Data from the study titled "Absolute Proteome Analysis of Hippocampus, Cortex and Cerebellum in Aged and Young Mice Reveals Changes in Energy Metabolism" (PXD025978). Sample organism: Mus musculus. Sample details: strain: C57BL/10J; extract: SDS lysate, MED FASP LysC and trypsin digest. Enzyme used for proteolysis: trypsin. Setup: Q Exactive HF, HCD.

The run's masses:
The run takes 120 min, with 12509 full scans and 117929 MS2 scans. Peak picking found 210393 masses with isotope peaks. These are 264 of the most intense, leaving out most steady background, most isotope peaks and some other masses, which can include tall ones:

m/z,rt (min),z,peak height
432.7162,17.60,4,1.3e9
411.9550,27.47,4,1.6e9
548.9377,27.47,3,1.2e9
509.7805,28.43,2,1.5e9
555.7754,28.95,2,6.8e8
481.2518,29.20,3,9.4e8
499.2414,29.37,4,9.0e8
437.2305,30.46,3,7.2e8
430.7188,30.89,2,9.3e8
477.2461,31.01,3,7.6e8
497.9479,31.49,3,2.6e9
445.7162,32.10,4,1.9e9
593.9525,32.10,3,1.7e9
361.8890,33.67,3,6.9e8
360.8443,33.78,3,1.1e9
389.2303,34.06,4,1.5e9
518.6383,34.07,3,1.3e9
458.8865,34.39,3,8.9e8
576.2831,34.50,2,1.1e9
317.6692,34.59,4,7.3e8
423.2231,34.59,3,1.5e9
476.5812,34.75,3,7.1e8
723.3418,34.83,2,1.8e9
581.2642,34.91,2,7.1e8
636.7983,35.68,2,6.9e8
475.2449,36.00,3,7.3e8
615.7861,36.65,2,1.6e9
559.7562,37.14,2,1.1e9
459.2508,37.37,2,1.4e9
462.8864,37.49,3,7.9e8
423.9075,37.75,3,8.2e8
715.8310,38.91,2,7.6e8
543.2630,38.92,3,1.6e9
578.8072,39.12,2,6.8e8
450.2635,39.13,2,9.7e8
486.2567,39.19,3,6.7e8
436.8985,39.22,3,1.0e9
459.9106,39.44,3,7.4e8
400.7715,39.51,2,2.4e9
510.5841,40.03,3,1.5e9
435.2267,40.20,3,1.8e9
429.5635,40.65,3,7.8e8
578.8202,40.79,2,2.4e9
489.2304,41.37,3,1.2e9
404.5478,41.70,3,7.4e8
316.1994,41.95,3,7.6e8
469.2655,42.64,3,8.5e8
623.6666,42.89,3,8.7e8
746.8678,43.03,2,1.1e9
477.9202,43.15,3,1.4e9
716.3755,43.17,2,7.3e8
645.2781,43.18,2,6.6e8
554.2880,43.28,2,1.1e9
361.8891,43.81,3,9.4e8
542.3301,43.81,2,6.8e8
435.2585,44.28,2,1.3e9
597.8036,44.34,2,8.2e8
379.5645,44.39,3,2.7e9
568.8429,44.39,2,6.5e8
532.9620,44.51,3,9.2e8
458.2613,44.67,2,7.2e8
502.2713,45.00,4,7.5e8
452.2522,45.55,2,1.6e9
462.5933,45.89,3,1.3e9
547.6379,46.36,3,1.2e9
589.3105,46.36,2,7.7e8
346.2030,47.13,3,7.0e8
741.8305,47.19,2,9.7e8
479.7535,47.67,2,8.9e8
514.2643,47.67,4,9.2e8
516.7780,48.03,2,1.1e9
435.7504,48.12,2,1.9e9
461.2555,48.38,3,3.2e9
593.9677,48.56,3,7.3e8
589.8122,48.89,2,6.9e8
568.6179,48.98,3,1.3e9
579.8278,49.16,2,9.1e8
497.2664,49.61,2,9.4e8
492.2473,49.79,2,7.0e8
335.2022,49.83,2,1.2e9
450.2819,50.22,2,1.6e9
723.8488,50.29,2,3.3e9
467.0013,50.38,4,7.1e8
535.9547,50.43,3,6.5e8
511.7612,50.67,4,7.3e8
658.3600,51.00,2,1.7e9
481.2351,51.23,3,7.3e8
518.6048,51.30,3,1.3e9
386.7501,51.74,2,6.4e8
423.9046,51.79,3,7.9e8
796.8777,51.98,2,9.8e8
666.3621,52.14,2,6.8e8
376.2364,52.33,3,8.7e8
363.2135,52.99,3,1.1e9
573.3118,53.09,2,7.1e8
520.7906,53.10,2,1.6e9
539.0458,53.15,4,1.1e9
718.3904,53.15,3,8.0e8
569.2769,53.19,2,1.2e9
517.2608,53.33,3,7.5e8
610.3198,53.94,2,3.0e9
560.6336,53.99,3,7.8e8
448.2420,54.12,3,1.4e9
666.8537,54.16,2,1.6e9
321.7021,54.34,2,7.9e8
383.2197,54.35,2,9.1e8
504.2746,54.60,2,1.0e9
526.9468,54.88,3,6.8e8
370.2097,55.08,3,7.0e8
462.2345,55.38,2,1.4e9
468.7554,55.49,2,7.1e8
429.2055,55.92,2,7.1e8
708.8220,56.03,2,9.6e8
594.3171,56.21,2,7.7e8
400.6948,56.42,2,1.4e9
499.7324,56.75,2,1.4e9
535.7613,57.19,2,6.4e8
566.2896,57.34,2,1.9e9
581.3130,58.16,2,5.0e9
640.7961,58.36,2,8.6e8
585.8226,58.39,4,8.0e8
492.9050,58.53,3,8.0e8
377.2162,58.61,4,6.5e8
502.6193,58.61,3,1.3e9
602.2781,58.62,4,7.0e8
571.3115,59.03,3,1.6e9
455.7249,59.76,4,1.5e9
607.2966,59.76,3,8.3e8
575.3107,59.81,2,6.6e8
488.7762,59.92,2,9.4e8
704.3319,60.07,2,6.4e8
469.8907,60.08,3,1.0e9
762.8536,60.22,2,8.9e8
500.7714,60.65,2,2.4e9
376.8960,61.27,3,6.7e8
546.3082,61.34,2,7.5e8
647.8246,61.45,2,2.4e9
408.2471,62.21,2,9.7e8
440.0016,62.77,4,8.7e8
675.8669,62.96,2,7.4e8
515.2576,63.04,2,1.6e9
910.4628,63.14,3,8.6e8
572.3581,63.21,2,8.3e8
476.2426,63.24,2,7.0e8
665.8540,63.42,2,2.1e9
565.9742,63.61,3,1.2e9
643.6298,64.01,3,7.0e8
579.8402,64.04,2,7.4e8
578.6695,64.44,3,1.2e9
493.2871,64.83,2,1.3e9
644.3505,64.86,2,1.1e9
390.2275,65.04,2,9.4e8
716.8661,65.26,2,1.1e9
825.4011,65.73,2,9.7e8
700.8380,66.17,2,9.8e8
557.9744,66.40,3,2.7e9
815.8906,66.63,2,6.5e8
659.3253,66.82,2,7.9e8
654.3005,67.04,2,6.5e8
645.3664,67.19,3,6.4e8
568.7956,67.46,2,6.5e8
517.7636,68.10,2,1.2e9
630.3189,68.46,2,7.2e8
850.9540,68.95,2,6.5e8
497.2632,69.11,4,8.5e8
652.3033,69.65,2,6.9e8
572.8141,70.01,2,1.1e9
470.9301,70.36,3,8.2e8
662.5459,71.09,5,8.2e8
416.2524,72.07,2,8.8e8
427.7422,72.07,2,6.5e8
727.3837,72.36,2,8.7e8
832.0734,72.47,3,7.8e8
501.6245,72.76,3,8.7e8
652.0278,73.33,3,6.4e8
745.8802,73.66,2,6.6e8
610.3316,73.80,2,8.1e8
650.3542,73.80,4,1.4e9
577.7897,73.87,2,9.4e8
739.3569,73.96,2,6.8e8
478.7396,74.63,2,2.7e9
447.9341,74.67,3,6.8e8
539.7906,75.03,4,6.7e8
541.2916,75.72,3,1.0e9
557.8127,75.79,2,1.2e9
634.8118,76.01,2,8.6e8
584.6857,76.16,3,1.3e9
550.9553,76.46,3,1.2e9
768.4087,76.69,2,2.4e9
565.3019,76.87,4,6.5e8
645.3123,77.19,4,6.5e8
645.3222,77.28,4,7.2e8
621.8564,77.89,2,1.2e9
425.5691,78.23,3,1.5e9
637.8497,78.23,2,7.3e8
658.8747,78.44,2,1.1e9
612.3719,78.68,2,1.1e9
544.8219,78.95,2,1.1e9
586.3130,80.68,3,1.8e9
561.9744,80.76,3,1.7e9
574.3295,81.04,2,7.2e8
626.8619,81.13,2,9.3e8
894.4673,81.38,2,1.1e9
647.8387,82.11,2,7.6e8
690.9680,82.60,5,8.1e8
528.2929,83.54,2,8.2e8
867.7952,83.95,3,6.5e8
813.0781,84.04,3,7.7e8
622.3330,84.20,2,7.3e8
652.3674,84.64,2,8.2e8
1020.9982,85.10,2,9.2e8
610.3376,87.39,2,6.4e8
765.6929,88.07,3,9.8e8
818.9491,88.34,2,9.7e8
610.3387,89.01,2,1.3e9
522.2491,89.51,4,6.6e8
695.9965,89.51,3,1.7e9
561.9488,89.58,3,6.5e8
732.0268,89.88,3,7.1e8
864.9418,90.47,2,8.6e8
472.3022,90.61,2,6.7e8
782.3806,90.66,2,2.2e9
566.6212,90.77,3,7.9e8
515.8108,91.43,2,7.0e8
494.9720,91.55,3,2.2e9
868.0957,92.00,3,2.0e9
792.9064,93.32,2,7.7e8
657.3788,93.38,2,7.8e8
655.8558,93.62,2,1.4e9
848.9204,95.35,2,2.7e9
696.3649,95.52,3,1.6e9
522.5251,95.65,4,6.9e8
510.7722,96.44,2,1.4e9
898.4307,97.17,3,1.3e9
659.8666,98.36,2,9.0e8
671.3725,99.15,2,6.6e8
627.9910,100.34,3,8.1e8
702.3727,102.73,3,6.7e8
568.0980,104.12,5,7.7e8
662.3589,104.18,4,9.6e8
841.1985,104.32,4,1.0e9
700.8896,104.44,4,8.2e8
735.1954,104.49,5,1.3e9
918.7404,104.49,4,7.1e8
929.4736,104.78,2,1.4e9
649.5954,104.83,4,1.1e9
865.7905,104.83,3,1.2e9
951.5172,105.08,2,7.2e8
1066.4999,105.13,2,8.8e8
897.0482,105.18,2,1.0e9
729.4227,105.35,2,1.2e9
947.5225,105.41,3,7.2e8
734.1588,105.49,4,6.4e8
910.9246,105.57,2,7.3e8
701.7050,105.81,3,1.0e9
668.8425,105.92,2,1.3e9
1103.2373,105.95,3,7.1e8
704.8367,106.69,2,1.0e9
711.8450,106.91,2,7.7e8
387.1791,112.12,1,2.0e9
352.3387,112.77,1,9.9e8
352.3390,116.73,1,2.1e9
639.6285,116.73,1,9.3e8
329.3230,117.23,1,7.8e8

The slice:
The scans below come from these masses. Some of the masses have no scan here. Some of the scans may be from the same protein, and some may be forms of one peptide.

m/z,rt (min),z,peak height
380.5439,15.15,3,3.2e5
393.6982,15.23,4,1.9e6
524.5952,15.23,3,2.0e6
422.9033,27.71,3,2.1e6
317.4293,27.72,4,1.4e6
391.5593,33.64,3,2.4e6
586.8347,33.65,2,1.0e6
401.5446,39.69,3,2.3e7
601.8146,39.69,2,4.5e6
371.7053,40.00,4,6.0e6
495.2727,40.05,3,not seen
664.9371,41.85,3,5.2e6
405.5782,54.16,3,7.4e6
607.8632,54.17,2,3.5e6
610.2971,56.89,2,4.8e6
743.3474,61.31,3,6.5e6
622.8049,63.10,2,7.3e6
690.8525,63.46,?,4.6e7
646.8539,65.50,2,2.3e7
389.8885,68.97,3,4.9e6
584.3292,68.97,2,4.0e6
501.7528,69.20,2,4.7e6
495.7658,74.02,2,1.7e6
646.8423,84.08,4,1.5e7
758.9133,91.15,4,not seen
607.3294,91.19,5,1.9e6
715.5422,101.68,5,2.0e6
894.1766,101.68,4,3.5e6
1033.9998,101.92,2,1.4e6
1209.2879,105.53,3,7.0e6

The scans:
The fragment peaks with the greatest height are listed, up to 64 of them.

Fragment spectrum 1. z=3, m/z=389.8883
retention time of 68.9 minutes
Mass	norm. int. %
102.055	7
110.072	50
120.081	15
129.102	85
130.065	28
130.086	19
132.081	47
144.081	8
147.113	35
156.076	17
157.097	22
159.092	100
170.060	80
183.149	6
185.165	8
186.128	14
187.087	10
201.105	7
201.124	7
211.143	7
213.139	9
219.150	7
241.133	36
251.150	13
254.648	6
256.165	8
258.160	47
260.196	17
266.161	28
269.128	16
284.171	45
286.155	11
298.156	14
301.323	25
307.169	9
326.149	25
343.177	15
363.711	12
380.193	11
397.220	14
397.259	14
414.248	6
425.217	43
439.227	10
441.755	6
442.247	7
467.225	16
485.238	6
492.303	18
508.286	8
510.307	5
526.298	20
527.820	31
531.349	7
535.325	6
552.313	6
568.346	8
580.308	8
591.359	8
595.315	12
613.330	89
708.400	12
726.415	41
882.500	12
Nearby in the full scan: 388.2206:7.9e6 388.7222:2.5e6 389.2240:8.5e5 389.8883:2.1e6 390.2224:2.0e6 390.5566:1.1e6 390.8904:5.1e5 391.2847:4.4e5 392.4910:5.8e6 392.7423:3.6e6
Best candidate: WVGVLSELHK, probability 99%
Peak annotations: 147.113: y1 | 284.171: y2 | 397.259: y3 | 526.298: y4 | 613.330: y5 | 307.169: y5++ | 726.415: y6 | 363.711: y6++ | 882.500: y8 | 441.755: y8++ | 286.155: b2 | 343.177: b3 | 442.247: b4 | 129.102: y1-H2O | 130.086: y1-NH3 | 266.161: y2-H2O | 508.286: y4-H2O | 254.648: y4-H2O++ | 595.315: y5-H2O | 708.400: y6-H2O | 258.160: a2 | 414.248: a4 | 157.097: int VG | 201.124: int LS | 251.150: int LH | 256.165: int VGV | 380.193: int ELH | 467.225: int SELH | 102.055: immonium E | 110.072: immonium H | 159.092: immonium W

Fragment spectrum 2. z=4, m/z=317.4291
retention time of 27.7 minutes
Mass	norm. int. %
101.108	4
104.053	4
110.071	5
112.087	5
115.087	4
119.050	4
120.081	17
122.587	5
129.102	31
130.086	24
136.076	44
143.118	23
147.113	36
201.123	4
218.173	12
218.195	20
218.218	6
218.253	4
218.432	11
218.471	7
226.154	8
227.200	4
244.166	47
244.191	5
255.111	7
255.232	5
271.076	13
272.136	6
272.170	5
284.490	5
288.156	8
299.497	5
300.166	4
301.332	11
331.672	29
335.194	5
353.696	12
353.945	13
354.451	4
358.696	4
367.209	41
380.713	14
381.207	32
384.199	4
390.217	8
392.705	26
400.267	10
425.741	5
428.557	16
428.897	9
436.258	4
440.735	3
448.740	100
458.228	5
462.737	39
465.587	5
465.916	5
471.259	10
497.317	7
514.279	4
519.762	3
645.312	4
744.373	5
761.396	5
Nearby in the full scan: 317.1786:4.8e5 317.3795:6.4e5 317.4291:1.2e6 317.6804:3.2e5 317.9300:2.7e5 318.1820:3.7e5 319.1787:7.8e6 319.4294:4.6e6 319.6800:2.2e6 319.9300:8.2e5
Best candidate: FRDRSVYVPK, probability 99%
Peak annotations: 147.113: y1 | 244.166: y2 | 122.587: y2++ | 288.156: b4++ | 331.672: b5++ | 381.207: b6++ | 462.737: b7++ | 129.102: y1-H2O | 130.086: y1-NH3 | 226.154: y2-H2O | 645.312: b5-NH3 | 744.373: b6-NH3 | 101.108: immonium K | 112.087: immonium R-NH3 | 120.081: immonium F | 136.076: immonium Y

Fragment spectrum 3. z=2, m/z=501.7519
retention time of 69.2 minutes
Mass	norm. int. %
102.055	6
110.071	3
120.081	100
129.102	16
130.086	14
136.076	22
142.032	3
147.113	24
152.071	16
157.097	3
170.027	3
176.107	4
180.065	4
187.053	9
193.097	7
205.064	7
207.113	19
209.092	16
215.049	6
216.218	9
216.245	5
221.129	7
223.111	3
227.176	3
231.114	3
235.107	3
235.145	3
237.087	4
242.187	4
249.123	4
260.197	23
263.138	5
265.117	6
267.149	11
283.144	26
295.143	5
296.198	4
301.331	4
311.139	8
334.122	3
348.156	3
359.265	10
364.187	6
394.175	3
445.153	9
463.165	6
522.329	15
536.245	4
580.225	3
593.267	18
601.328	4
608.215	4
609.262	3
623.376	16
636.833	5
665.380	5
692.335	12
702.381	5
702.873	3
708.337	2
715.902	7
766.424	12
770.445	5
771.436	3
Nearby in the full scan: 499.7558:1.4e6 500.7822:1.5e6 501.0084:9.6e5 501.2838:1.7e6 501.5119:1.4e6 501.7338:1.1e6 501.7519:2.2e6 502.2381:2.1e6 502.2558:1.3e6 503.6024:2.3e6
Best candidate: ECFTYVLK, probability 99%
Peak annotations: 147.113: y1 | 260.197: y2 | 359.265: y3 | 522.329: y4 | 623.376: y5 | 770.445: y6 | 129.102: y1-H2O | 130.086: y1-NH3 | 242.187: y2-H2O | 215.049: b2-H2O | 463.165: b4-H2O | 102.055: a1 | 205.064: a2 | 221.129: int FT-CO | 231.114: int FT-H2O | 235.145: int YV-CO | 249.123: int FT | 263.138: int YV | 265.117: int TY | 364.187: int TYV | 120.081: immonium F | 136.076: immonium Y

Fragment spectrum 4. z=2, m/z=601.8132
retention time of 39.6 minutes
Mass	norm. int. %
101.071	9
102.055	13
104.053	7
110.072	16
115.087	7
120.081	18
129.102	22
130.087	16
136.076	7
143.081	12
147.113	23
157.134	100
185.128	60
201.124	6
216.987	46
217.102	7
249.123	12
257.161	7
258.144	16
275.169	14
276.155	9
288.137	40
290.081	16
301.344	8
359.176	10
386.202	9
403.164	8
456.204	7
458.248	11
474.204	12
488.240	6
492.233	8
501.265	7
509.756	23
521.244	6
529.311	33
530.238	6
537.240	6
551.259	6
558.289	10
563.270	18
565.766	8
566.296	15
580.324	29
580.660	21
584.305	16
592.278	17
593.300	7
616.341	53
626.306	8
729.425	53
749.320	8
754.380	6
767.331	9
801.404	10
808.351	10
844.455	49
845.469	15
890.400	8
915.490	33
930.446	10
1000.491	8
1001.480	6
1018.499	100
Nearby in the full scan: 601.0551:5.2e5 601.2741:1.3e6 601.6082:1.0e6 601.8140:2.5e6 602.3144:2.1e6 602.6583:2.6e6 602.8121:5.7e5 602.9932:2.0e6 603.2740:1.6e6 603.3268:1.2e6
Best candidate: ALCADLSPREK, probability 99%
Peak annotations: 147.113: y1 | 276.155: y2 | 529.311: y4 | 616.341: y5 | 729.425: y6 | 844.455: y7 | 915.490: y8 | 458.248: y8++ | 1018.499: y9 | 509.756: y9++ | 566.296: y10++ | 185.128: b2 | 288.137: b3 | 359.176: b4 | 474.204: b5 | 129.102: y1-H2O | 130.087: y1-NH3 | 258.144: y2-H2O | 1000.491: y9-H2O | 1001.480: y9-NH3 | 157.134: a2 | 593.300: parent-NH3++ | 201.124: int LS | 217.102: int LC | 290.081: int CAD | 403.164: int LCAD | 102.055: immonium E

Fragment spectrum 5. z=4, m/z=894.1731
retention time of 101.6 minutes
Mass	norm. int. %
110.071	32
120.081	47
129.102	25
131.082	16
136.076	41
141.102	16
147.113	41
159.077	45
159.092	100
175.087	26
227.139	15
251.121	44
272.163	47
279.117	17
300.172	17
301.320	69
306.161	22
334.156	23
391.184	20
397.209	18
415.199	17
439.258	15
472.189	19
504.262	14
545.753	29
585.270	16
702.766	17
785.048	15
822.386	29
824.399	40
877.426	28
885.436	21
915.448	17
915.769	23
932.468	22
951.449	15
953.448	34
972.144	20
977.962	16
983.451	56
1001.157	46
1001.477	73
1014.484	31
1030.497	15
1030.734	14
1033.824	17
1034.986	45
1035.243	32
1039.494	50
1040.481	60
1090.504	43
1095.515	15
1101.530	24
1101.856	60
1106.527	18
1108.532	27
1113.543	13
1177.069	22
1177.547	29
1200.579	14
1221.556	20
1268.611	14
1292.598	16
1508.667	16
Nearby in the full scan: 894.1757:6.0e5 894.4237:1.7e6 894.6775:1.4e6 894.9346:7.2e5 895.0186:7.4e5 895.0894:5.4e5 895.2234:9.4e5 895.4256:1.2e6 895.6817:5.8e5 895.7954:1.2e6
Best candidate: SALWDSGLDYLHGTGHGVGSFLNVHEGPCGISYK, probability 90%
Peak annotations: 147.113: y1 | 397.209: y3 | 824.399: y8 | 953.448: y9 | 1090.504: y10 | 545.753: y10++ | 932.468: y18++ | 1108.532: y22++ | 1177.069: y23++ | 785.048: y23+++ | 915.448: y26+++ | 972.144: y28+++ | 1001.157: y29+++ | 1039.494: y30+++ | 1101.530: y31+++ | 159.077: b2 | 272.163: b3 | 1221.556: b11 | 129.102: y1-H2O | 131.082: a2 | 300.172: int LW | 415.199: int LWD | 110.071: immonium H | 120.081: immonium F | 136.076: immonium Y | 159.092: immonium W | 1101.856: y31+++ isotope

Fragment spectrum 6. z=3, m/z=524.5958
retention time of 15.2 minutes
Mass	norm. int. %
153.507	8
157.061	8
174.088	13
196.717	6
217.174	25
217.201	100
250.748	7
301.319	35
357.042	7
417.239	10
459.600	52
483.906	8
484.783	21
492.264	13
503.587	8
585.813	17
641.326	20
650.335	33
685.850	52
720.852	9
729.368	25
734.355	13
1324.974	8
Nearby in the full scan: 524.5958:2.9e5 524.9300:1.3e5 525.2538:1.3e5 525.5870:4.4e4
Best candidate: NSAESDGMRRAHIK, probability 90%
Peak annotations: 484.783: y8++ | 585.813: y10++ | 650.335: y11++ | 685.850: y12++ | 729.368: y13++ | 641.326: y11-H2O++ | 720.852: y13-NH3++ | 174.088: a2

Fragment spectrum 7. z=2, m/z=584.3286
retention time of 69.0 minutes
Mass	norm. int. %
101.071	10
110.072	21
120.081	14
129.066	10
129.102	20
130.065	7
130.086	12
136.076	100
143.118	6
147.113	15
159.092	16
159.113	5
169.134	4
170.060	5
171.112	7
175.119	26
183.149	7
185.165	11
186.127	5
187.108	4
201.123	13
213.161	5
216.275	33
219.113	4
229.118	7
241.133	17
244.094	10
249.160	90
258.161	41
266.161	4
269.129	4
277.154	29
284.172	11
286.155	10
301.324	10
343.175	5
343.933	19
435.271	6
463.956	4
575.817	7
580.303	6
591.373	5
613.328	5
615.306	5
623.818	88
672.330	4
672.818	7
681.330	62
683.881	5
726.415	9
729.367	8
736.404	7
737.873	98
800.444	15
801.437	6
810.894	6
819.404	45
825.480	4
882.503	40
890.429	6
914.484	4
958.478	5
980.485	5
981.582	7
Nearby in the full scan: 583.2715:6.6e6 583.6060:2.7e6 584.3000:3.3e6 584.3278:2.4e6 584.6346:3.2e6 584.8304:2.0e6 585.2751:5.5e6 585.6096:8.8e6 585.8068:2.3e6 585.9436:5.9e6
The same neutral mass as scan 1, at another charge and at about the same time. Shared peaks include scan 1's b2, b3, y1, y2, y5, y6 and y8.
Best candidate: WVGVLSELHK, probability 99%
Peak annotations: 147.113: y1 | 284.172: y2 | 613.328: y5 | 726.415: y6 | 825.480: y7 | 882.503: y8 | 981.582: y9 | 286.155: b2 | 343.175: b3 | 129.102: y1-H2O | 130.086: y1-NH3 | 266.161: y2-H2O | 258.161: a2 | 575.817: parent-NH3++ | 110.072: immonium H | 159.092: immonium W

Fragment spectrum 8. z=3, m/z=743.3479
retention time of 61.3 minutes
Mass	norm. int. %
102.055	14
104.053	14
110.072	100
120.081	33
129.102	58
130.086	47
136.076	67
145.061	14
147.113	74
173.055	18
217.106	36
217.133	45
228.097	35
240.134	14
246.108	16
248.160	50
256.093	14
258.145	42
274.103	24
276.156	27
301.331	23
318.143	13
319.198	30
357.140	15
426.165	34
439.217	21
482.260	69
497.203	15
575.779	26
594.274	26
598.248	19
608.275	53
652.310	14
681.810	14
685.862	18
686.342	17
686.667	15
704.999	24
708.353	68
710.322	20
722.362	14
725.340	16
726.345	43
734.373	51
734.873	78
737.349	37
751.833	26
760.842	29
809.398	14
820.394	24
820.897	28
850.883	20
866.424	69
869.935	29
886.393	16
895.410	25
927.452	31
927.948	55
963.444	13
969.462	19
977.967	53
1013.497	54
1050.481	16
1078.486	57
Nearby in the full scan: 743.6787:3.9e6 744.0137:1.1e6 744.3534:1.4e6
Best candidate: DGTTDVTRTMHFGTPTAYEK, probability 99%
Peak annotations: 147.113: y1 | 276.156: y2 | 439.217: y3 | 708.353: y6 | 809.398: y7 | 866.424: y8 | 1013.497: y9 | 575.779: y10++ | 820.394: y14++ | 869.935: y15++ | 927.452: y16++ | 977.967: y17++ | 173.055: b2 | 274.103: b3 | 1078.486: b10 | 608.275: b11++ | 681.810: b12++ | 710.322: b13++ | 760.842: b14++ | 895.410: b17++ | 129.102: y1-H2O | 130.086: y1-NH3 | 258.145: y2-H2O | 594.274: y5-NH3 | 969.462: y17-NH3++ | 256.093: b3-H2O | 357.140: b4-H2O | 751.833: b14-H2O++ | 850.883: b16-H2O++ | 886.393: b17-H2O++ | 145.061: a2 | 246.108: a3 | 1050.481: a10 | 737.349: parent-H2O+++ | 102.055: immonium E | 104.053: immonium M | 110.072: immonium H | 120.081: immonium F | 136.076: immonium Y | 820.897: y14++ isotope | 927.948: y16++ isotope

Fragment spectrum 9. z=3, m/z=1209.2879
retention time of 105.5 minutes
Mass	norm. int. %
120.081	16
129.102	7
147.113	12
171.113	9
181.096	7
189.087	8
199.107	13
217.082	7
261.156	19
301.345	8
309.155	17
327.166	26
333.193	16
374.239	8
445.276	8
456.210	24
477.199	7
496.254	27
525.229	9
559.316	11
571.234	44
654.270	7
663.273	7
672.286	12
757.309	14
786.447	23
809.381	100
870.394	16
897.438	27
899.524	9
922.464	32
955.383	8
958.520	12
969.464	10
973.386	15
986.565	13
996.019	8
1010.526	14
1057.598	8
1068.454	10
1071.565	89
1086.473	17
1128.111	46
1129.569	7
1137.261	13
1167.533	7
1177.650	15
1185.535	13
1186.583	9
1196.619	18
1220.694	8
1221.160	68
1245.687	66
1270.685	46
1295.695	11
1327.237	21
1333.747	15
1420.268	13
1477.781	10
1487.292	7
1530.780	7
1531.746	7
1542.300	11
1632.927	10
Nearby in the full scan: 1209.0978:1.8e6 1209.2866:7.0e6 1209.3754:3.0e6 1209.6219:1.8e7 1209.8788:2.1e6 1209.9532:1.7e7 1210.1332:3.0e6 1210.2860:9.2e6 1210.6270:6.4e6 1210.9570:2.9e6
Best candidate: DTPTQEDWLVSVLPEGSRVGVDPLIIPTDYWK, probability 99%
Peak annotations: 147.113: y1 | 333.193: y2 | 496.254: y3 | 809.381: y6 | 922.464: y7 | 1245.687: y10 | 958.520: y17++ | 1071.565: y19++ | 1128.111: y20++ | 1177.650: y21++ | 1221.160: y22++ | 1270.685: y23++ | 1327.237: y24++ | 1420.268: y25++ | 1477.781: y26++ | 1542.300: y27++ | 1137.261: y30+++ | 217.082: b2 | 672.286: b6 | 973.386: b8 | 1086.473: b9 | 1185.535: b10 | 129.102: y1-H2O | 525.229: b5-H2O | 654.270: b6-H2O | 955.383: b8-H2O | 1068.454: b9-H2O | 1167.533: b10-H2O | 189.087: a2 | 171.113: int TP-CO | 181.096: int TP-H2O | 199.107: int TP | 309.155: int PTQ-H2O | 327.166: int PTQ | 456.210: int PTQE | 477.199: int PTDY | 571.234: int PTQED | 663.273: int PTDYW | 757.309: int PTQEDW

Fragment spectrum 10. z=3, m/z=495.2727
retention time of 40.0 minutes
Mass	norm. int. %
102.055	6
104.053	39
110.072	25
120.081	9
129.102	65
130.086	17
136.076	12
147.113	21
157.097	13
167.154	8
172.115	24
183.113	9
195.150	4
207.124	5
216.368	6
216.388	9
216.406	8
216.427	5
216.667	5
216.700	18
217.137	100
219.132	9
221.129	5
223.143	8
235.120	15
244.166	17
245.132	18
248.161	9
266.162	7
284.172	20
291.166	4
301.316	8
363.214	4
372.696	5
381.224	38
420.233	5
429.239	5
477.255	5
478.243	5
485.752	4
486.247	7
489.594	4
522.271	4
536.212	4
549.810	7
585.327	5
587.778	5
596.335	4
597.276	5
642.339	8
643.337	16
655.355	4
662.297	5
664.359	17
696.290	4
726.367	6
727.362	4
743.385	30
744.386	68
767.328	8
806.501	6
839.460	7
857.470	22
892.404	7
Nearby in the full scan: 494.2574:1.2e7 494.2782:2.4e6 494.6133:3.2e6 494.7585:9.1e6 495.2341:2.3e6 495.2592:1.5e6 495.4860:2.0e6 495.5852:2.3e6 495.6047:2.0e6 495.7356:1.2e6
Best candidate: GVGTAYEGHVRIPK, probability 85%
Peak annotations: 147.113: y1 | 244.166: y2 | 806.501: y7 | 549.810: y9++ | 585.327: y10++ | 664.359: y12++ | 157.097: b2 | 130.086: y1-NH3 | 655.355: y12-H2O++ | 129.102: a2 | 489.594: parent-NH3+++ | 102.055: immonium E | 110.072: immonium H | 136.076: immonium Y

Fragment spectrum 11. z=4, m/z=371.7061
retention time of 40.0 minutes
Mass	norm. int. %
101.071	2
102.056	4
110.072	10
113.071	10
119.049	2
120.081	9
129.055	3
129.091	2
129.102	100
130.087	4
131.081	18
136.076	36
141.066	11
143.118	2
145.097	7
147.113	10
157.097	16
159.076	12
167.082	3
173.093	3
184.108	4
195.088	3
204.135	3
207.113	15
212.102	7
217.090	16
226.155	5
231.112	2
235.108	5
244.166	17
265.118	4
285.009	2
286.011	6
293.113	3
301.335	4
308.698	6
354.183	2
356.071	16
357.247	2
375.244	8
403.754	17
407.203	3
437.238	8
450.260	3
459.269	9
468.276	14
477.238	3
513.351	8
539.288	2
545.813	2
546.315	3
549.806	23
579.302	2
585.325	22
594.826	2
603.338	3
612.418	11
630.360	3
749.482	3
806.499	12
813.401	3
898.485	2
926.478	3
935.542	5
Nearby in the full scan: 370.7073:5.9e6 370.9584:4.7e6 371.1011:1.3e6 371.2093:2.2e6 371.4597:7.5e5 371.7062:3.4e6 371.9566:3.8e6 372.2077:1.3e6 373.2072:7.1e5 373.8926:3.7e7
The same neutral mass as scan 10, in a different charge state and at about the same time. Shared peaks include scan 10's b2, y1, y2, y7, y9++ and y10++.
Best candidate: GVGTAYEGHVRIPK, probability 99%
Peak annotations: 147.113: y1 | 244.166: y2 | 357.247: y3 | 513.351: y4 | 612.418: y5 | 749.482: y6 | 375.244: y6++ | 806.499: y7 | 403.754: y7++ | 935.542: y8 | 468.276: y8++ | 549.806: y9++ | 585.325: y10++ | 157.097: b2 | 130.087: y1-NH3 | 226.155: y2-H2O | 459.269: y8-H2O++ | 129.102: a2 | 131.081: int GT-CO | 141.066: int GT-H2O | 145.097: int TA-CO | 159.076: int GT | 173.093: int TA | 195.088: int GH | 207.113: int AY-CO | 235.108: int AY | 265.118: int YE-CO | 293.113: int YE | 450.260: int GHVR | 102.056: immonium E | 110.072: immonium H | 136.076: immonium Y

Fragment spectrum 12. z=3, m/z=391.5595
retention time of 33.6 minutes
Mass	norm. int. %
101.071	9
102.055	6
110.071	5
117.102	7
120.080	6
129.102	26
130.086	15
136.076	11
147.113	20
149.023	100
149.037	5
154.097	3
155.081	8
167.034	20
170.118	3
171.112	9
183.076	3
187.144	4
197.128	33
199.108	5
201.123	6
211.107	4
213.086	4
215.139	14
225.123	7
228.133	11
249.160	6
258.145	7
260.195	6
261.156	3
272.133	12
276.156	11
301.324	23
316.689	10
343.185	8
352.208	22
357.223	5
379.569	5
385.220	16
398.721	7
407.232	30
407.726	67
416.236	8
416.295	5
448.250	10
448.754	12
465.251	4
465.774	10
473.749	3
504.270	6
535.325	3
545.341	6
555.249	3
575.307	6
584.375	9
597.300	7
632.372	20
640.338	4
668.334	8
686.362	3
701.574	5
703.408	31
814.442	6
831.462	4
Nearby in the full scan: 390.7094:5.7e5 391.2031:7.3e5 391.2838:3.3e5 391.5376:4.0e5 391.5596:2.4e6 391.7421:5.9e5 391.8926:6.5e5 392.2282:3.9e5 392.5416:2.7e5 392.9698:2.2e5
Best candidate: ELVQASERLK, probability 99%
Peak annotations: 147.113: y1 | 260.195: y2 | 416.295: y3 | 545.341: y4 | 632.372: y5 | 316.689: y5++ | 703.408: y6 | 352.208: y6++ | 831.462: y7 | 416.236: y7++ | 465.774: y8++ | 129.102: y1-H2O | 130.086: y1-NH3 | 814.442: y7-NH3 | 407.232: y7-H2O++ | 407.726: y7-NH3++ | 225.123: b2-H2O | 102.055: a1 | 215.139: a2 | 101.071: immonium Q

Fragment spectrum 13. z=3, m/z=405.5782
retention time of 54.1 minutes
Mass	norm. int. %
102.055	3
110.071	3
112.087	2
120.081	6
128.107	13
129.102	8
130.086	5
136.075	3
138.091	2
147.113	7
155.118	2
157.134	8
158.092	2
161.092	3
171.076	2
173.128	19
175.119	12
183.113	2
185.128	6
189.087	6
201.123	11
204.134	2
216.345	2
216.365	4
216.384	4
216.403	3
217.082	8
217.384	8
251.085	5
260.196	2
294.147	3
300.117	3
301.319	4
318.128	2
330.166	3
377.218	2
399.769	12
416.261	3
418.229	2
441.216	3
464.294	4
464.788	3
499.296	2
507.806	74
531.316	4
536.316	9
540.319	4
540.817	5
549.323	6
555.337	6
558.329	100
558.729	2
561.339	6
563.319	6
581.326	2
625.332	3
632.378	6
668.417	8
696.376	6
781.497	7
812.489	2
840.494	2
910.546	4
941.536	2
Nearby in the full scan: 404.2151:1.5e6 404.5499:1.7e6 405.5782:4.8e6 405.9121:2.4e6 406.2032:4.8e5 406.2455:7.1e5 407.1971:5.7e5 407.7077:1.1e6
Best candidate: VTSELLRQLR, probability 99%
Peak annotations: 175.119: y1 | 416.261: y3 | 399.769: y6++ | 464.294: y7++ | 507.806: y8++ | 558.329: y9++ | 201.123: b2 | 158.092: y1-NH3 | 555.337: y4-NH3 | 668.417: y5-NH3 | 781.497: y6-NH3 | 910.546: y7-NH3 | 499.296: y8-NH3++ | 549.323: y9-H2O++ | 183.113: b2-H2O | 173.128: a2 | 161.092: int TS-CO | 171.076: int TS-H2O | 189.087: int TS | 217.082: int SE | 300.117: int TSE-H2O | 318.128: int TSE | 330.166: int SEL | 102.055: immonium E | 112.087: immonium R-NH3

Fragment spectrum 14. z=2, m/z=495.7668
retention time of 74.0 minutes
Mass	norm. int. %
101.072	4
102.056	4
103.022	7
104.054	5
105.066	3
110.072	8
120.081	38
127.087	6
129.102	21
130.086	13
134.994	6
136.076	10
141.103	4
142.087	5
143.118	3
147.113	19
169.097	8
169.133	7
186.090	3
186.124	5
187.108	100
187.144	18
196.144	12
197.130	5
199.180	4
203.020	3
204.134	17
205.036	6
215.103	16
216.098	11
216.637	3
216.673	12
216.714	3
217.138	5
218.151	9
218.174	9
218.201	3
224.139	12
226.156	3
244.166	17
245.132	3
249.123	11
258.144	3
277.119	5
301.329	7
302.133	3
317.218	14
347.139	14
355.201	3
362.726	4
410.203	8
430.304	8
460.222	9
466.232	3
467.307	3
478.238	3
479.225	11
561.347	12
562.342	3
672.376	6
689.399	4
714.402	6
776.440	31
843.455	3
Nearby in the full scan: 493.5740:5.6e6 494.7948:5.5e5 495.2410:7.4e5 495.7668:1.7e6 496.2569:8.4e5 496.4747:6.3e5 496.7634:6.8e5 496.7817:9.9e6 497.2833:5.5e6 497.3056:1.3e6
Best candidate: DVSQMLLGK, probability 99%
Peak annotations: 147.113: y1 | 204.134: y2 | 317.218: y3 | 430.304: y4 | 561.347: y5 | 689.399: y6 | 776.440: y7 | 215.103: b2 | 302.133: b3 | 129.102: y1-H2O | 130.086: y1-NH3 | 186.124: y2-H2O | 672.376: y6-NH3 | 187.108: a2 | 347.139: int SQM | 460.222: int SQML | 101.072: immonium Q | 104.054: immonium M

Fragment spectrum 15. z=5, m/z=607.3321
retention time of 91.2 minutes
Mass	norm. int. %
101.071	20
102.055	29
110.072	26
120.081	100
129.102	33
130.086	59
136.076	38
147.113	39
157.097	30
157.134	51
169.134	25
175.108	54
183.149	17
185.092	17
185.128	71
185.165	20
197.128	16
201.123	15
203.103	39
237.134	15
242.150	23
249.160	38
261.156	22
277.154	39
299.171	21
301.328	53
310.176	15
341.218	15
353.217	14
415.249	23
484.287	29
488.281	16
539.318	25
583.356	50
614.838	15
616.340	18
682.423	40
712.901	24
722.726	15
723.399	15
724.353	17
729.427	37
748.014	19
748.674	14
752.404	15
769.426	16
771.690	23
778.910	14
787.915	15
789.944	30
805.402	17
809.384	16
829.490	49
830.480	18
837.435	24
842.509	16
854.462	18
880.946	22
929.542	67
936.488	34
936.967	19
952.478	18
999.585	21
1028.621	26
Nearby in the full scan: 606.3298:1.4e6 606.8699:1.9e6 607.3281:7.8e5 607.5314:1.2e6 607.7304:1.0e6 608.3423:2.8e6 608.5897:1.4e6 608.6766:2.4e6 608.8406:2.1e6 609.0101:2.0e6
Best candidate: TTQAAAIIDHERIALGNEEGLFVVHVTK, probability 90%
Peak annotations: 147.113: y1 | 484.287: y4 | 583.356: y5 | 682.423: y6 | 829.490: y7 | 415.249: y7++ | 203.103: b2 | 129.102: y1-H2O | 130.086: y1-NH3 | 185.092: b2-H2O | 175.108: a2 | 242.150: int ALG | 101.071: immonium Q | 102.055: immonium E | 110.072: immonium H | 120.081: immonium F

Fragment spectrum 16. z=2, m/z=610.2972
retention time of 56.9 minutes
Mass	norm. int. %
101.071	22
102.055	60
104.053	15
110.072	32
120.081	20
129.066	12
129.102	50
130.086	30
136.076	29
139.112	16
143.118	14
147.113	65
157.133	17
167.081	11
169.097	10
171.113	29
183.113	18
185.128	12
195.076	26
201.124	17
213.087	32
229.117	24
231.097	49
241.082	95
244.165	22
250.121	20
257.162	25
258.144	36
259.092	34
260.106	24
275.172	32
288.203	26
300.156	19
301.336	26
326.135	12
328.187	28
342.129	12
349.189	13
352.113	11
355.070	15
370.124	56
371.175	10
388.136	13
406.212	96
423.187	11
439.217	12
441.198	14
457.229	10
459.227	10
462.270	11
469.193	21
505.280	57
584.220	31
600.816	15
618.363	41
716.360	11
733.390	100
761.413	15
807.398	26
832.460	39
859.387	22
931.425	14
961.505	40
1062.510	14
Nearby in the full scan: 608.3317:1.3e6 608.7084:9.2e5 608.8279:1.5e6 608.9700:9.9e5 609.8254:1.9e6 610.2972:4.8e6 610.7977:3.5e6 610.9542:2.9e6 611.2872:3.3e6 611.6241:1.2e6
Best candidate: EEEVDLVMQK, probability 99%
Peak annotations: 147.113: y1 | 275.172: y2 | 406.212: y3 | 505.280: y4 | 618.363: y5 | 733.390: y6 | 832.460: y7 | 961.505: y8 | 259.092: b2 | 388.136: b3 | 129.102: y1-H2O | 130.086: y1-NH3 | 257.162: y2-H2O | 258.144: y2-NH3 | 716.360: y6-NH3 | 241.082: b2-H2O | 370.124: b3-H2O | 469.193: b4-H2O | 584.220: b5-H2O | 102.055: a1 | 231.097: a2 | 201.124: int EV-CO | 229.117: int EV | 260.106: int MQ | 328.187: int VDL | 457.229: int EVDL | 459.227: int DLVM | 101.071: immonium Q | 104.053: immonium M

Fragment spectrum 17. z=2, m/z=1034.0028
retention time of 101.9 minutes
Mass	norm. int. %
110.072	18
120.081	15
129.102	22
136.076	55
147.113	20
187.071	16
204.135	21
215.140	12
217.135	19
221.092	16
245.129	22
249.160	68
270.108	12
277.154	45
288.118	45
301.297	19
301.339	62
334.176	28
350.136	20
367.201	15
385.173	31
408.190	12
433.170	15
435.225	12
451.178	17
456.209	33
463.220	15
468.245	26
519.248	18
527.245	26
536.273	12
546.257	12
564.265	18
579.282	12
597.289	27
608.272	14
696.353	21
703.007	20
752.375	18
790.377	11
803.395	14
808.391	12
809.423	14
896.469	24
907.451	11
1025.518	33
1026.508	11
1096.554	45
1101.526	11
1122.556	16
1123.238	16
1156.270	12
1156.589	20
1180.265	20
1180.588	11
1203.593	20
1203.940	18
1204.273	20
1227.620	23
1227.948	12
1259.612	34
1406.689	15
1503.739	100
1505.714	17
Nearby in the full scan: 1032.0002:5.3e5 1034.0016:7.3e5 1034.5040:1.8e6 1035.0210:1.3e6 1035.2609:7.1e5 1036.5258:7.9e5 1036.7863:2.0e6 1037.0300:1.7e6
Best candidate: LYGETPFYAESLVETYGK, probability 99%
Peak annotations: 147.113: y1 | 204.135: y2 | 367.201: y3 | 468.245: y4 | 597.289: y5 | 696.353: y6 | 896.469: y8 | 1025.518: y9 | 1096.554: y10 | 1259.612: y11 | 1406.689: y12 | 1503.739: y13 | 752.375: y13++ | 277.154: b2 | 334.176: b3 | 463.220: b4 | 564.265: b5 | 808.391: b7 | 129.102: y1-H2O | 579.282: y5-H2O | 546.257: b5-H2O | 790.377: b7-H2O | 249.160: a2 | 435.225: a4 | 536.273: a5 | 187.071: int GE | 217.135: int PF-CO | 221.092: int YG | 245.129: int PF | 270.108: int GET-H2O | 288.118: int GET | 350.136: int YGE | 385.173: int GETP | 408.190: int PFY | 608.272: int PFYAE | 120.081: immonium F | 136.076: immonium Y

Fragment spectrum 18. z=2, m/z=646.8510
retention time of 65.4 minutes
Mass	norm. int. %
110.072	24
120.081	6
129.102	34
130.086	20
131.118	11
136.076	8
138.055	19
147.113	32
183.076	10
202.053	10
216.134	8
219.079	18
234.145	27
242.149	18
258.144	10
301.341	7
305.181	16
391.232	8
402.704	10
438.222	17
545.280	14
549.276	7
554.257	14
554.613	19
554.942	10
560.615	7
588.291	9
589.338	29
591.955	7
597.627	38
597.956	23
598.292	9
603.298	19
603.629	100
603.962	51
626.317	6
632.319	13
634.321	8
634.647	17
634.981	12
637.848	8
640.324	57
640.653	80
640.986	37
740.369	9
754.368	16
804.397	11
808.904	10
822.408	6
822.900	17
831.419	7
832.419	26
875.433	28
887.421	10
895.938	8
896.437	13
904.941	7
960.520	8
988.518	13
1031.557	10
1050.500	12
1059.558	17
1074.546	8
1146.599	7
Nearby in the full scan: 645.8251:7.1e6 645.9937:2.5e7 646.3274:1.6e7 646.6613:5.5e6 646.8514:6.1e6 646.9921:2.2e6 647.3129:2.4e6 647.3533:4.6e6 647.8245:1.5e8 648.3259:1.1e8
Best candidate: DARGYLQALASK, probability 99%
Peak annotations: 147.113: y1 | 234.145: y2 | 305.181: y3 | 589.338: y11++ | 804.397: b7 | 402.704: b7++ | 875.433: b8 | 438.222: b8++ | 988.518: b9 | 1059.558: b10 | 1146.599: b11 | 129.102: y1-H2O | 130.086: y1-NH3 | 216.134: y2-H2O | 960.520: a9 | 1031.557: a10 | 637.848: parent-H2O++ | 136.076: immonium Y

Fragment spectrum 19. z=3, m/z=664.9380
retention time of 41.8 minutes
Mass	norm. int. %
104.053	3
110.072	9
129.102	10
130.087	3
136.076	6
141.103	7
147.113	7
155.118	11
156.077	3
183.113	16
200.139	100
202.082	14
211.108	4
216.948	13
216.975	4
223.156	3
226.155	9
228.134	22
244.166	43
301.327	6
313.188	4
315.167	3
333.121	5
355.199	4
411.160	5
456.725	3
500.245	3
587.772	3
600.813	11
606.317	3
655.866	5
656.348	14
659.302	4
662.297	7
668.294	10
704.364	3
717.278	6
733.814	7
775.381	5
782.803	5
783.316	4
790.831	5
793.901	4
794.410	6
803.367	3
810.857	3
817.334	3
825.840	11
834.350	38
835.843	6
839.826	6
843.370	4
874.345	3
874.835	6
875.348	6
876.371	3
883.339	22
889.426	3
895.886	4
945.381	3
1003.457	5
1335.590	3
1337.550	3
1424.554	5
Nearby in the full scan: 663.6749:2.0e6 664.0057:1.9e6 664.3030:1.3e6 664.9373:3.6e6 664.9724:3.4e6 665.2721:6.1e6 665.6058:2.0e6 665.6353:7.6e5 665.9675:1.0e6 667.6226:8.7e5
Best candidate: unidentified

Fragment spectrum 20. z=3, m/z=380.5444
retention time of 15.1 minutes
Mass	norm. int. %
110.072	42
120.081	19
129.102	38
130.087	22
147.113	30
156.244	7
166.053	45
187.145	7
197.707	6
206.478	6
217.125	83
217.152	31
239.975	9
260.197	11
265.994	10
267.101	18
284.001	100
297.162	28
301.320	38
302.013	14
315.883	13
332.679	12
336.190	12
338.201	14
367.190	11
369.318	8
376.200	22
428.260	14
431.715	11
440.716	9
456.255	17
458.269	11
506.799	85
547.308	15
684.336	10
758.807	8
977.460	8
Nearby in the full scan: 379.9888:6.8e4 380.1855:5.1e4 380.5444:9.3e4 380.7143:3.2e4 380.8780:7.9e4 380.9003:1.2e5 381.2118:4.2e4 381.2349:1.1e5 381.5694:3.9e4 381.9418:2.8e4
Best candidate: REGIHASEIK, probability 99%
Peak annotations: 147.113: y1 | 260.197: y2 | 547.308: y5 | 456.255: b4 | 297.162: b5++ | 332.679: b6++ | 376.200: b7++ | 440.716: b8++ | 129.102: y1-H2O | 130.087: y1-NH3 | 367.190: b7-H2O++ | 431.715: b8-H2O++ | 428.260: a4 | 110.072: immonium H

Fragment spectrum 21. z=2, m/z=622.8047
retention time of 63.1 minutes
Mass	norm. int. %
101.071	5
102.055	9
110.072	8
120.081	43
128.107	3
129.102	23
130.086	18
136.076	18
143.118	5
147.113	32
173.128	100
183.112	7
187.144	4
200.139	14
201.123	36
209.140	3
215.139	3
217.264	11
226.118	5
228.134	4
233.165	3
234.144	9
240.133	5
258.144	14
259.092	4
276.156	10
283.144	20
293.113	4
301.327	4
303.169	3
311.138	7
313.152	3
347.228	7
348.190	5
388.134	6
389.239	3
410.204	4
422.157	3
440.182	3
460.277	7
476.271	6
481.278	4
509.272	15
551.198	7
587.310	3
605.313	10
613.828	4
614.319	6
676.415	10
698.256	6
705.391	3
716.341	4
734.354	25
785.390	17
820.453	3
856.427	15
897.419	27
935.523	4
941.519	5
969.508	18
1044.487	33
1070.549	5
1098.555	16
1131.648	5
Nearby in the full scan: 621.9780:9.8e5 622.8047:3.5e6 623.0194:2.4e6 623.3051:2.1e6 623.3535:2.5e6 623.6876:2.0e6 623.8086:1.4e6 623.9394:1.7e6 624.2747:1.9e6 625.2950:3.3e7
Best candidate: SIFYEEEISK, probability 99%
Peak annotations: 147.113: y1 | 234.144: y2 | 347.228: y3 | 476.271: y4 | 605.313: y5 | 734.354: y6 | 897.419: y7 | 1044.487: y8 | 201.123: b2 | 348.190: b3 | 129.102: y1-H2O | 130.086: y1-NH3 | 716.341: y6-H2O | 183.112: b2-H2O | 173.128: a2 | 259.092: int EE | 283.144: int FY-CO | 293.113: int YE | 311.138: int FY | 388.134: int EEE | 422.157: int YEE | 440.182: int FYE | 551.198: int YEEE | 102.055: immonium E | 120.081: immonium F | 136.076: immonium Y

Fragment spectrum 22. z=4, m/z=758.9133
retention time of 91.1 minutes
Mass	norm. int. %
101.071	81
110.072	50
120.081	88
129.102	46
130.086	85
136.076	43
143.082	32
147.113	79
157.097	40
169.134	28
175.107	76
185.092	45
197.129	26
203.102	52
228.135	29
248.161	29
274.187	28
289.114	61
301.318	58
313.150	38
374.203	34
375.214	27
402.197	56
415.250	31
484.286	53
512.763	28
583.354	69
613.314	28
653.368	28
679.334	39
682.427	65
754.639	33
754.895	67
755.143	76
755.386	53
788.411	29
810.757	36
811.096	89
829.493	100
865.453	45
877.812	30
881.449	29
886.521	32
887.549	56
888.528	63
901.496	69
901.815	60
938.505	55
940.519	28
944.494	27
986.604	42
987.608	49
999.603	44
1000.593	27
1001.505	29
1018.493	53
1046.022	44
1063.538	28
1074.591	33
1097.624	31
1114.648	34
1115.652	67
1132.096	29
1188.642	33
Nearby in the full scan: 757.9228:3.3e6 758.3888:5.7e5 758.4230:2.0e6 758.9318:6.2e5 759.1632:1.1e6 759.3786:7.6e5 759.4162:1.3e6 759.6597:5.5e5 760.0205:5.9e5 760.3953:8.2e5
The same neutral mass as scan 15, at another charge and at about the same time. Recurring here: that scan's b2, y1, y4, y5, y6, y7 and y7++.
Best candidate: TTQAAAIIDHERIALGNEEGLFVVHVTK, probability 99%
Peak annotations: 147.113: y1 | 248.161: y2 | 484.286: y4 | 583.354: y5 | 682.427: y6 | 829.493: y7 | 415.250: y7++ | 999.603: y9 | 1074.591: y19++ | 1132.096: y20++ | 1188.642: y21++ | 877.812: y24+++ | 901.496: y25+++ | 203.102: b2 | 402.197: b4 | 1046.022: b20++ | 129.102: y1-H2O | 130.086: y1-NH3 | 185.092: b2-H2O | 313.150: b3-H2O | 944.494: b18-NH3++ | 175.107: a2 | 374.203: a4 | 754.639: parent-NH3++++ | 143.082: int AA | 101.071: immonium Q | 110.072: immonium H | 120.081: immonium F | 754.895: parent-NH3++++ isotope | 755.143: parent-NH3++++ 2nd isotope

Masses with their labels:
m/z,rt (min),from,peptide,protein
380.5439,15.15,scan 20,REGIHASEIK,Cdc42bpa
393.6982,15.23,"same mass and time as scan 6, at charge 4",NSAESDGMRRAHIK,Xpnpep1
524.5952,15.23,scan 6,NSAESDGMRRAHIK,Xpnpep1
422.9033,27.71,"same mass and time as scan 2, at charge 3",FRDRSVYVPK,Cdc42bpa
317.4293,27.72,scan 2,FRDRSVYVPK,Cdc42bpa
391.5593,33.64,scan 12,ELVQASERLK,Cdc42bpa
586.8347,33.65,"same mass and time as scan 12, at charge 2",ELVQASERLK,Cdc42bpa
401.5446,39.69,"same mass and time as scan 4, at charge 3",ALCADLSPREK,Xpnpep1
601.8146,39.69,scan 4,ALCADLSPREK,Xpnpep1
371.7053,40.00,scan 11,GVGTAYEGHVRIPK,Cdc42bpa
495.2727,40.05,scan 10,GVGTAYEGHVRIPK,Cdc42bpa
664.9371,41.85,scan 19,not assigned,-
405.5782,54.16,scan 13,VTSELLRQLR,Xpnpep1
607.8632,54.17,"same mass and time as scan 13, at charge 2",VTSELLRQLR,Xpnpep1
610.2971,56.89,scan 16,EEEVDLVMQK,Cdc42bpa
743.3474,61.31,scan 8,DGTTDVTRTMHFGTPTAYEK,Xpnpep1
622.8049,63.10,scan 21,SIFYEEEISK,Cdc42bpa
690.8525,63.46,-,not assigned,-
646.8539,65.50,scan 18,DARGYLQALASK,Cdc42bpa (or a close relative)
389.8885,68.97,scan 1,WVGVLSELHK,Cdc42bpa
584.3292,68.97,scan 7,WVGVLSELHK,Cdc42bpa
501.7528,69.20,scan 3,ECFTYVLK,Xpnpep1
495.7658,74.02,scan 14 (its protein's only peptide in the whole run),DVSQMLLGK,Swi5 (rests on one peptide)
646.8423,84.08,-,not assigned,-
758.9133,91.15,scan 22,TTQAAAIIDHERIALGNEEGLFVVHVTK,Cdc42bpa
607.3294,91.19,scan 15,TTQAAAIIDHERIALGNEEGLFVVHVTK,Cdc42bpa
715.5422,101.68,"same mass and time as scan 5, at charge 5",SALWDSGLDYLHGTGHGVGSFLNVHEGPCGISYK,Xpnpep1
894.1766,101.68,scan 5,SALWDSGLDYLHGTGHGVGSFLNVHEGPCGISYK,Xpnpep1
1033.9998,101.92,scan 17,LYGETPFYAESLVETYGK,Cdc42bpa (or a close relative)
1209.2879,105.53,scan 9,DTPTQEDWLVSVLPEGSRVGVDPLIIPTDYWK,Xpnpep1

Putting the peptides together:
- Scans 1, 2, 7, 10, 11, 12, 15, 16, 17, 18, 20, 21 and 22: 10 peptides of Serine/threonine-protein kinase MRCK alpha (Cdc42bpa, Q3UU96). These scans cover residues 276-293, 550-559, 604-613, 697-716, 833-844, 1067-1080, 1179-1188, 1195-1204 and 1216-1243 of its 1719 residues. 2 of the peptides could also come from a close relative.
- Scans 3, 4, 5, 6, 8, 9 and 13: 7 peptides of Xaa-Pro aminopeptidase 1 (Xpnpep1, Q6P1B1). These scans cover residues 5-14, 99-130, 277-287, 323-336, 422-449 and 474-507 of its 623 residues.